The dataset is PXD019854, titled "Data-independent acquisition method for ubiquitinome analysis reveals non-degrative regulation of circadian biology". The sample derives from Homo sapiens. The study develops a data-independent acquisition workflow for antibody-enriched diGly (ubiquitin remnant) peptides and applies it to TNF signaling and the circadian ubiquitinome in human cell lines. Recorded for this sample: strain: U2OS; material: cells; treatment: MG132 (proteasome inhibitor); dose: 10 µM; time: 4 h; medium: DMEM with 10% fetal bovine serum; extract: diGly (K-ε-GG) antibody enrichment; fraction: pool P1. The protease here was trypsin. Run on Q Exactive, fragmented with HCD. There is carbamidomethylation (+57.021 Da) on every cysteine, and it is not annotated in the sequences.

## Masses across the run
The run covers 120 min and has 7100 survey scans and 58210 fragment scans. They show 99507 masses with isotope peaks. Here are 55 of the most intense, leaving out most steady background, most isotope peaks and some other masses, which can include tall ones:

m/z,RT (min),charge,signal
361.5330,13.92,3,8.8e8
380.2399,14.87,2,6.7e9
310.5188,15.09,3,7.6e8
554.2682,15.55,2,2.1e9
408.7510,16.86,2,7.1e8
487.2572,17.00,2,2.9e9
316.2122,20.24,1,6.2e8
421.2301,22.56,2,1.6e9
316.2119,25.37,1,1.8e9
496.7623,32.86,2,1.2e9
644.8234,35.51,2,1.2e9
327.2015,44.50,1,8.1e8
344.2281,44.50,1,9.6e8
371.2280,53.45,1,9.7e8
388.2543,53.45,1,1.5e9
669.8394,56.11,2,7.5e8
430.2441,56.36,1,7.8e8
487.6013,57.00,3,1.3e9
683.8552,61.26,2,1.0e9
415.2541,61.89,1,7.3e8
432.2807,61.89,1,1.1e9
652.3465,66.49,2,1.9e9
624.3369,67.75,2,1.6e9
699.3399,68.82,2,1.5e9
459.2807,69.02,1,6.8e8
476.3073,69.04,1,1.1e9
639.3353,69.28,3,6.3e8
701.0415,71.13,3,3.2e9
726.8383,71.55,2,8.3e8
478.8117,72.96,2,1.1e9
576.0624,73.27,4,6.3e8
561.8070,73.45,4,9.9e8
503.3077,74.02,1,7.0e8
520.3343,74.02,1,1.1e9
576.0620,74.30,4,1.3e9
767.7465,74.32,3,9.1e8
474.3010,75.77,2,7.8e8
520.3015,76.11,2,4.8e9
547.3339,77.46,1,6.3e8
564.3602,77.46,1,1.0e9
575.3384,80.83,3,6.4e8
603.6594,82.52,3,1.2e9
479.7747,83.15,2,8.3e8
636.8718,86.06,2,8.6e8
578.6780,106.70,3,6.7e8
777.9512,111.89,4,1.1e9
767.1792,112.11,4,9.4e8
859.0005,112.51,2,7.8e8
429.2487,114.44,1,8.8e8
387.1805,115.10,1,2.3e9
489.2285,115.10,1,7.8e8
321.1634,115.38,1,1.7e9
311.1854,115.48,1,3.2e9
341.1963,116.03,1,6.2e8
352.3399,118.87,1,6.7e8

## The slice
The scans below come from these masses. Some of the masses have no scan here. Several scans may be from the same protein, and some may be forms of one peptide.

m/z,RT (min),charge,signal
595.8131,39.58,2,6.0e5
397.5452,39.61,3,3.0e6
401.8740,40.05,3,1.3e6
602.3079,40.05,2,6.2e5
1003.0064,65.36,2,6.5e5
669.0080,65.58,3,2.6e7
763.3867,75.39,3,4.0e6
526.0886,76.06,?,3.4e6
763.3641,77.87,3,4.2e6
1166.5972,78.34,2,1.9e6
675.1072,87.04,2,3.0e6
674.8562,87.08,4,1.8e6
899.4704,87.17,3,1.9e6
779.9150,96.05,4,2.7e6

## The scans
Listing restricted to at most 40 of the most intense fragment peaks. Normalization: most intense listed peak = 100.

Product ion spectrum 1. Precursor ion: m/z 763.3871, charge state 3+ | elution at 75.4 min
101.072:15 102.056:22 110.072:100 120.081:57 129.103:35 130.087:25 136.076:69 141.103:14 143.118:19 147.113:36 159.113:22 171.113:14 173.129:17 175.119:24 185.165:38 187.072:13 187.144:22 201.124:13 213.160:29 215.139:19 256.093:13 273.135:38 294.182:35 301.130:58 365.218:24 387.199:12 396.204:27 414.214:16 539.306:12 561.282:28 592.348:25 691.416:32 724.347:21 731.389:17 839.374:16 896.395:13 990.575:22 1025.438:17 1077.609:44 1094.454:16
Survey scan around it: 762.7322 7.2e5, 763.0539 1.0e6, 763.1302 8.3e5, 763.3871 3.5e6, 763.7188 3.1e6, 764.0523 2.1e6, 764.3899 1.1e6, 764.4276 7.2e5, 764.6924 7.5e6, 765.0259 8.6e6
Labelled peaks: [(147.113, "y(1) +K"), (294.182, "y(2) +F"), (365.218, "y(3) +A"), (592.348, "y(5) +NL"), (691.416, "y(6) +V"), (990.575, "y(8) +GK[GG]"), (1077.609, "y(9) +S"), (539.306, "y(9)++"), (301.130, "b(2) +HY"), (414.214, "b(3) +L"), (561.282, "b(4) +F"), (724.347, "b(5) +Y"), (839.374, "b(6) +D"), (896.395, "b(7) +G"), (1025.438, "b(8) +E"), (129.103, "y(1)-H2O"), (130.087, "y(1)-NH3"), (396.204, "b(3)-H2O"), (1094.454, "b(9)-H2O"), (273.135, "a(2)"), (187.072, "internal-GE"), (387.199, "internal-SGK[GG]"), (102.056, "imm. E"), (110.072, "imm. H"), (120.081, "imm. F"), (136.076, "imm. Y")]
Top candidate: HYLFYDGESVSGK[GG]VNLAFK, very high, 99%
Source protein: Vacuolar protein sorting-associated protein 26A (VPS26A, O75436)

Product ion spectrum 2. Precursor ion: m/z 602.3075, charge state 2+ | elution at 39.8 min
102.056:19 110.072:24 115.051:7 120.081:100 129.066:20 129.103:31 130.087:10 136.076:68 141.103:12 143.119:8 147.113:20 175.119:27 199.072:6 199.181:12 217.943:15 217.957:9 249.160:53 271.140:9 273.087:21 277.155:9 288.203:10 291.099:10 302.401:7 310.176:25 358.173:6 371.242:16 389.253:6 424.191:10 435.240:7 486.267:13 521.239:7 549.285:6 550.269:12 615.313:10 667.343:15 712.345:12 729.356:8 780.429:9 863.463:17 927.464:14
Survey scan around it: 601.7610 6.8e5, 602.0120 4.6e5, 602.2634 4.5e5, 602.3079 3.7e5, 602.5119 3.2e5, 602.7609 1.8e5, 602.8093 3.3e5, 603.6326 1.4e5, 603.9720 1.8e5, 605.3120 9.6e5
Labelled peaks: [(147.113, "y(1) +K"), (310.176, "y(2) +Y"), (667.343, "y(4) +K[GG]D"), (780.429, "y(5) +I"), (927.464, "y(6) +M[Oxidation]"), (277.155, "b(2) +YL"), (424.191, "b(3) +M[Oxidation]"), (129.103, "y(1)-H2O"), (130.087, "y(1)-NH3"), (863.463, "y(6)-CH4SO"), (249.160, "a(2)"), (521.239, "internal-K[GG]DY"), (136.076, "imm. Y")]
Top candidate: YLM[Oxidation]IK[GG]DYK, very high, 99%
Source protein: Melanoma-associated antigen D4 (MAGED4, Q96JG8)

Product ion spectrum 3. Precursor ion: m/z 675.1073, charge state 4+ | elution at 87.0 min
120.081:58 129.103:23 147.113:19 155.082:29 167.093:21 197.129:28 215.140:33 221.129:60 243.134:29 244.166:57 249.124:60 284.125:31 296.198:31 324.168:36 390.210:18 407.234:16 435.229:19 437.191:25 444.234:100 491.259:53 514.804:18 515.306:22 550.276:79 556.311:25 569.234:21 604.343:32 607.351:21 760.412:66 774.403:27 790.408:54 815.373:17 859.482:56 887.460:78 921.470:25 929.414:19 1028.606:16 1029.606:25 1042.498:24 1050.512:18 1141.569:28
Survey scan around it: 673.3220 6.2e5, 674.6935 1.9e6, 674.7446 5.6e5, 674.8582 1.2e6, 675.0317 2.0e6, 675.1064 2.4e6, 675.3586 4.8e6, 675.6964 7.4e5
Labelled peaks: [(390.210, "y(3) +QSR"), (491.259, "y(4) +T"), (604.343, "y(5) +L"), (790.408, "y(7) +GE"), (887.460, "y(8) +P"), (444.234, "y(8)++"), (569.234, "b(5)"), (815.373, "b(7) +FV"), (929.414, "b(8) +N"), (1042.498, "b(9) +L"), (1141.569, "b(10) +V"), (435.229, "y(8)-H2O++"), (284.125, "internal-PGE"), (556.311, "internal-K[GG]ELA"), (120.081, "imm. F")]
Top candidate: SNTHEFVNLVK[GG]ELALPGELTQSR picked at isotope +1, high, 90%
Source protein: Vacuolar protein sorting-associated protein 26A (VPS26A, O75436)

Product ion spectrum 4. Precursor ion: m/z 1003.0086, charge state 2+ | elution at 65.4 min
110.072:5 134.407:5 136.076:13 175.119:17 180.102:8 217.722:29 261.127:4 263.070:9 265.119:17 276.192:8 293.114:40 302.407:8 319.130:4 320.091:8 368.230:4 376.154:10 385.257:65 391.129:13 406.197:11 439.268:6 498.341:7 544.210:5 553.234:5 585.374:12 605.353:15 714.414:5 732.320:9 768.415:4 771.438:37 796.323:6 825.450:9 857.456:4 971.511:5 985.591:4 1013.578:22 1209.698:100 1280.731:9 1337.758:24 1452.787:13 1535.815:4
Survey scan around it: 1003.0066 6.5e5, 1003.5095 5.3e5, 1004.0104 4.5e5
Labelled peaks: [(175.119, "y(1) +R"), (385.257, "y(3) +PI"), (498.341, "y(4) +I"), (585.374, "y(5) +S"), (714.414, "y(6) +E"), (771.438, "y(7) +G"), (1013.578, "y(8) +K[GG]"), (1209.698, "y(10) +PV"), (605.353, "y(10)++"), (1280.731, "y(11) +A"), (1337.758, "y(12) +G"), (1452.787, "y(13) +D"), (293.114, "b(2) +YE"), (406.197, "b(3) +I"), (553.234, "b(4) +M[Oxidation]"), (796.323, "b(7) +DGA"), (368.230, "y(3)-NH3"), (1535.815, "y(14)-CH4SO"), (732.320, "b(7)-CH4SO"), (265.119, "a(2)"), (261.127, "internal-IM[Oxidation]"), (263.070, "internal-M[Oxidation]D"), (320.091, "internal-M[Oxidation]DG"), (376.154, "internal-IM[Oxidation]D"), (391.129, "internal-M[Oxidation]DGA"), (439.268, "internal-PVK[GG]"), (136.076, "imm. Y")]
Top candidate: YEIM[Oxidation]DGAPVK[GG]GESIPIR, very high, 99%
Source protein: Vacuolar protein sorting-associated protein 26A (VPS26A, O75436)

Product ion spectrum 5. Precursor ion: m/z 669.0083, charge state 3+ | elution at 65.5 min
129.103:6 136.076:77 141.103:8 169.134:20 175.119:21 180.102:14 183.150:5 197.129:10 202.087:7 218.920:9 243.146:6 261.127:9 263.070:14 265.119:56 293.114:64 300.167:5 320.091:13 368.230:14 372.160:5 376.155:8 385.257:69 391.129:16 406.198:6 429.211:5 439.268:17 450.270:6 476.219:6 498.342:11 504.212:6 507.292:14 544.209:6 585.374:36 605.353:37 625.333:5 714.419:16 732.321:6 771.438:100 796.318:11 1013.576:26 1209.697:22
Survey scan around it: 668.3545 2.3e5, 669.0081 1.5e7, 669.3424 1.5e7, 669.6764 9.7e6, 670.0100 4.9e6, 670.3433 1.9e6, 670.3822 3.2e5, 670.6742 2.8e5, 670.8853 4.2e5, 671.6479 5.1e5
Same neutral mass as scan 4, in a different charge state and at about the same time. Shared peaks include that scan's y(3), y(4), y(5), y(6), y(7), y(8), y(10) and y(10)++.
Labelled peaks: [(175.119, "y(1) +R"), (385.257, "y(3) +PI"), (498.342, "y(4) +I"), (585.374, "y(5) +S"), (714.419, "y(6) +E"), (771.438, "y(7) +G"), (1013.576, "y(8) +K[GG]"), (507.292, "y(8)++"), (1209.697, "y(10) +PV"), (605.353, "y(10)++"), (293.114, "b(2) +YE"), (406.198, "b(3) +I"), (796.318, "b(7)"), (368.230, "y(3)-NH3"), (732.321, "b(7)-CH4SO"), (265.119, "a(2)"), (169.134, "internal-PV-CO"), (197.129, "internal-PV"), (261.127, "internal-IM[Oxidation]"), (263.070, "internal-M[Oxidation]D"), (300.167, "internal-K[GG]G"), (320.091, "internal-M[Oxidation]DG"), (376.155, "internal-IM[Oxidation]D"), (391.129, "internal-M[Oxidation]DGA"), (429.211, "internal-K[GG]GE"), (439.268, "internal-PVK[GG]"), (625.333, "internal-PVK[GG]GE"), (136.076, "imm. Y")]
Top candidate: YEIM[Oxidation]DGAPVK[GG]GESIPIR, very high, 99%
Source protein: Vacuolar protein sorting-associated protein 26A (VPS26A, O75436)

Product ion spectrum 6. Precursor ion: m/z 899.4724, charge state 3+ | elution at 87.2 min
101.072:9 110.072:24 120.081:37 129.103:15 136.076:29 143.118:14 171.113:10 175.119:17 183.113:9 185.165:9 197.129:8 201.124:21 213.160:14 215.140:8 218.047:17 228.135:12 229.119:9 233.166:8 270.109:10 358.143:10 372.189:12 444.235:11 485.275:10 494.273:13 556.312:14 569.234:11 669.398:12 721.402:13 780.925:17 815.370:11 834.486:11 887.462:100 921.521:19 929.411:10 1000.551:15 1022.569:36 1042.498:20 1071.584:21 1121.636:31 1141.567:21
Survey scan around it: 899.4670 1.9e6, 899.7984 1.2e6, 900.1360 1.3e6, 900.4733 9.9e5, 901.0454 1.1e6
Labelled peaks: [(175.119, "y(1) +R"), (887.462, "y(8)"), (444.235, "y(8)++"), (1000.551, "y(9) +L"), (1071.584, "y(10) +A"), (569.234, "b(5)"), (815.370, "b(7) +FV"), (929.411, "b(8) +N"), (1042.498, "b(9) +L"), (1141.567, "b(10) +V"), (185.165, "internal-LV-CO"), (197.129, "internal-LT-H2O"), (213.160, "internal-LV"), (215.140, "internal-LT"), (228.135, "internal-NL"), (372.189, "internal-K[GG]E"), (485.275, "internal-K[GG]EL"), (556.312, "internal-K[GG]ELA"), (101.072, "imm. Q"), (110.072, "imm. H"), (120.081, "imm. F")]
Top candidate: SNTHEFVNLVK[GG]ELALPGELTQSR, high, 90%
Source protein: Vacuolar protein sorting-associated protein 26A (VPS26A, O75436)

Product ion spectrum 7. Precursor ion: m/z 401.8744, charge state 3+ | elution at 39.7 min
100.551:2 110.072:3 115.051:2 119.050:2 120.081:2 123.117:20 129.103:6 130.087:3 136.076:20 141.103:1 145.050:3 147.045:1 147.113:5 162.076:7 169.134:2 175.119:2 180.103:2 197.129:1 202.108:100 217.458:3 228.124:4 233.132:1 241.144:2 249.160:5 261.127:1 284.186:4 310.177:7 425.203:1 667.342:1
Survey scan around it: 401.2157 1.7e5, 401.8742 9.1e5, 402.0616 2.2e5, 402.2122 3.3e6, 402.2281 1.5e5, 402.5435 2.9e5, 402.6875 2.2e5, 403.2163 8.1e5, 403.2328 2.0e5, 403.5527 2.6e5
Same neutral mass as scan 2, at another charge and at about the same time. Shared peaks include that scan's y(1), y(2) and y(4).
Labelled peaks: [(147.113, "y(1) +K"), (310.177, "y(2) +Y"), (425.203, "y(3) +D"), (667.342, "y(4) +K[GG]"), (129.103, "y(1)-H2O"), (130.087, "y(1)-NH3"), (249.160, "a(2)"), (136.076, "imm. Y")]
Top candidate: YLM[Oxidation]IK[GG]DYK, very high, 99%
Source protein: Melanoma-associated antigen D4 (MAGED4, Q96JG8)

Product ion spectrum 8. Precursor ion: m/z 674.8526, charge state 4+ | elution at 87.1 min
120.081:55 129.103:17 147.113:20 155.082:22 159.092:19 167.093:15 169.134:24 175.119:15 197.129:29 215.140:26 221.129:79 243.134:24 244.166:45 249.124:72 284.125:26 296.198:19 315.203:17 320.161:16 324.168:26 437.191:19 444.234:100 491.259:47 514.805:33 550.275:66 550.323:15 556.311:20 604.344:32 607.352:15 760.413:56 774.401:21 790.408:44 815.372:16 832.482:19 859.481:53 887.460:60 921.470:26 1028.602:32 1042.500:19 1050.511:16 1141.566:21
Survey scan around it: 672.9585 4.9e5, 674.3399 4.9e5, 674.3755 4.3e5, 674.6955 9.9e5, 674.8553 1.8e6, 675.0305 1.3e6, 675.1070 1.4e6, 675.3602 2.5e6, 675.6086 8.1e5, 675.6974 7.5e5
Same neutral mass as scan 6, in a different charge state and at about the same time. Shared peaks include that scan's b(7), b(9), b(10), y(1), y(8) and y(8)++.
Labelled peaks: [(175.119, "y(1) +R"), (491.259, "y(4) +TQS"), (604.344, "y(5) +L"), (790.408, "y(7) +GE"), (887.460, "y(8) +P"), (444.234, "y(8)++"), (815.372, "b(7)"), (1042.500, "b(9) +NL"), (1141.566, "b(10) +V"), (284.125, "internal-PGE"), (556.311, "internal-K[GG]ELA"), (120.081, "imm. F")]
Top candidate: SNTHEFVNLVK[GG]ELALPGELTQSR, high, 90%
Source protein: Vacuolar protein sorting-associated protein 26A (VPS26A, O75436)

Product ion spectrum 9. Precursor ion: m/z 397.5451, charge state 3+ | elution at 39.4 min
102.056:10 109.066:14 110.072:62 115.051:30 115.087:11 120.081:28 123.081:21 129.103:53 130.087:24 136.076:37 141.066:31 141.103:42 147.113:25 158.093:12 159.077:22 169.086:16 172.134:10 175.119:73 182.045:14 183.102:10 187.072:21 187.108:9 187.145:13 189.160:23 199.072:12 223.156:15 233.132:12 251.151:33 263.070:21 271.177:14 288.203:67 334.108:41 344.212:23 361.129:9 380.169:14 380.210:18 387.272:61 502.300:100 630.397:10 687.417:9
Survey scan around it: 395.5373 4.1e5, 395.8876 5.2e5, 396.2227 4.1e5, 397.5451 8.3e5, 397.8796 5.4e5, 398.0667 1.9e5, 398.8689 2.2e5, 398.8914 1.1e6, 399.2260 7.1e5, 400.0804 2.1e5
Labelled peaks: [(175.119, "y(1) +R"), (288.203, "y(2) +I"), (387.272, "y(3) +V"), (502.300, "y(4) +D"), (187.072, "b(2) +AD"), (334.108, "b(3) +M[Oxidation]"), (158.093, "y(1)-NH3"), (271.177, "y(2)-NH3"), (159.077, "a(2)")]
Top candidate: ADM[Oxidation]LK[GG]DVIR, very high, 99%
Source protein: Melanoma-associated antigen D4 (MAGED4, Q96JG8)

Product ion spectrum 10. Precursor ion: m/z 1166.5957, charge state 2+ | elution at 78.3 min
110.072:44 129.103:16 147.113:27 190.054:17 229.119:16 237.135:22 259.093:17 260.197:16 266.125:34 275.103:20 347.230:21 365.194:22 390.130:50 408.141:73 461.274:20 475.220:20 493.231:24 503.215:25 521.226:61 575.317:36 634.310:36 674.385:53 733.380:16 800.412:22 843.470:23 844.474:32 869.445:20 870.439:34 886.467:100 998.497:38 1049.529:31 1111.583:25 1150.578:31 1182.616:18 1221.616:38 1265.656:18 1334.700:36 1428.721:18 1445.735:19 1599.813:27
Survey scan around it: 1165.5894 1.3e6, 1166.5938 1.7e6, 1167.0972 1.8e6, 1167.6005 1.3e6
Labelled peaks: [(147.113, "y(1) +K"), (260.197, "y(2) +I"), (347.230, "y(3) +S"), (461.274, "y(4) +N"), (575.317, "y(5) +N"), (674.385, "y(6) +V"), (886.467, "y(8) +PD"), (1049.529, "y(9) +Y"), (1150.578, "y(10) +T"), (1221.616, "y(11) +A"), (1334.700, "y(12) +L"), (1599.813, "y(14) +HQ"), (800.412, "y(14)++"), (408.141, "b(3) +EYD"), (521.226, "b(4) +L"), (634.310, "b(5) +I"), (733.380, "b(6) +V"), (870.439, "b(7) +H"), (998.497, "b(8) +Q"), (1111.583, "b(9) +L"), (1182.616, "b(10) +A"), (129.103, "y(1)-H2O"), (869.445, "y(8)-NH3"), (1445.735, "y(13)-NH3"), (275.103, "b(2)-H2O"), (390.130, "b(3)-H2O"), (503.215, "b(4)-H2O"), (1265.656, "b(11)-H2O"), (1428.721, "b(12)-H2O"), (493.231, "a(4)"), (229.119, "internal-DL"), (237.135, "internal-VH"), (266.125, "internal-HQ"), (365.194, "internal-VHQ"), (475.220, "internal-YPDV"), (110.072, "imm. H")]
Top candidate: EYDLIVHQLATYPDVNNSIK, very high, 99%
Source protein: Vacuolar protein sorting-associated protein 26A (VPS26A, O75436)

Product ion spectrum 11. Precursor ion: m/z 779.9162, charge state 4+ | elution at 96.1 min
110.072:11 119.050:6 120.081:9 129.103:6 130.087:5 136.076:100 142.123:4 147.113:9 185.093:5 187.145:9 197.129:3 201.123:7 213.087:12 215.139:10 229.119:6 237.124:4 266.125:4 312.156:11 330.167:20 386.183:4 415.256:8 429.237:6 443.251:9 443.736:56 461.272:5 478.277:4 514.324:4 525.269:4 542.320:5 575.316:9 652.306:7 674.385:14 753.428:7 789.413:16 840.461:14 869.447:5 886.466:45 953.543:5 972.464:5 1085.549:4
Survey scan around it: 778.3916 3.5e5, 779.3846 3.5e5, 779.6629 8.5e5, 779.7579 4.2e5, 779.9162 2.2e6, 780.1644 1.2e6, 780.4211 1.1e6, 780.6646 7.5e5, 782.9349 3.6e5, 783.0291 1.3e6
Labelled peaks: [(147.113, "y(1) +K"), (461.272, "y(4) +NSI"), (575.316, "y(5) +N"), (674.385, "y(6) +V"), (789.413, "y(7) +D"), (886.466, "y(8) +P"), (443.736, "y(8)++"), (525.269, "y(9)++ +Y"), (215.139, "b(2) +LT"), (330.167, "b(3) +D"), (443.251, "b(4) +L"), (542.320, "b(5) +V"), (129.103, "y(1)-H2O"), (130.087, "y(1)-NH3"), (197.129, "b(2)-H2O"), (312.156, "b(3)-H2O"), (187.145, "a(2)"), (415.256, "a(4)"), (514.324, "a(5)"), (185.093, "internal-PD-CO"), (201.123, "internal-SI"), (213.087, "internal-PD"), (229.119, "internal-DL"), (266.125, "internal-HQ"), (429.237, "internal-TDLV"), (478.277, "internal-IVHQ"), (110.072, "imm. H"), (136.076, "imm. Y")]
Top candidate: LTDLVK[GG]EYDLIVHQLATYPDVNNSIK picked at isotope +1, high, 90%
Source protein: Vacuolar protein sorting-associated protein 26A (VPS26A, O75436)

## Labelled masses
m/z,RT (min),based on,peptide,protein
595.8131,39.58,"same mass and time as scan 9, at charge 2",ADM[Oxidation]LK[GG]DVIR,MAGED4
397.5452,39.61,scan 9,ADM[Oxidation]LK[GG]DVIR,MAGED4
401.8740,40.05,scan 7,YLM[Oxidation]IK[GG]DYK,MAGED4
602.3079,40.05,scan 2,YLM[Oxidation]IK[GG]DYK,MAGED4
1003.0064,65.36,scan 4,YEIM[Oxidation]DGAPVK[GG]GESIPIR,VPS26A
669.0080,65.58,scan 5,YEIM[Oxidation]DGAPVK[GG]GESIPIR,VPS26A
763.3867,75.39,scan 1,HYLFYDGESVSGK[GG]VNLAFK,VPS26A
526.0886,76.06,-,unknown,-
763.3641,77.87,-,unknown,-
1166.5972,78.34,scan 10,EYDLIVHQLATYPDVNNSIK,VPS26A
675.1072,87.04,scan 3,SNTHEFVNLVK[GG]ELALPGELTQSR picked at isotope +1,VPS26A
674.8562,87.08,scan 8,SNTHEFVNLVK[GG]ELALPGELTQSR,VPS26A
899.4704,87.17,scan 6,SNTHEFVNLVK[GG]ELALPGELTQSR,VPS26A
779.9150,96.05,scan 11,LTDLVK[GG]EYDLIVHQLATYPDVNNSIK picked at isotope +1,VPS26A

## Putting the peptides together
- Scans 1, 3, 4, 5, 6, 8, 10 and 11: 5 peptides of Vacuolar protein sorting-associated protein 26A (VPS26A, O75436). These scans cover residues 39-57, 83-105, 140-165 and 233-249 of its 327 residues.
- Scans 2, 7 and 9: 2 peptides of Melanoma-associated antigen D4 (MAGED4, Q96JG8). These scans cover residues 423-430 and 437-445 of its 741 residues.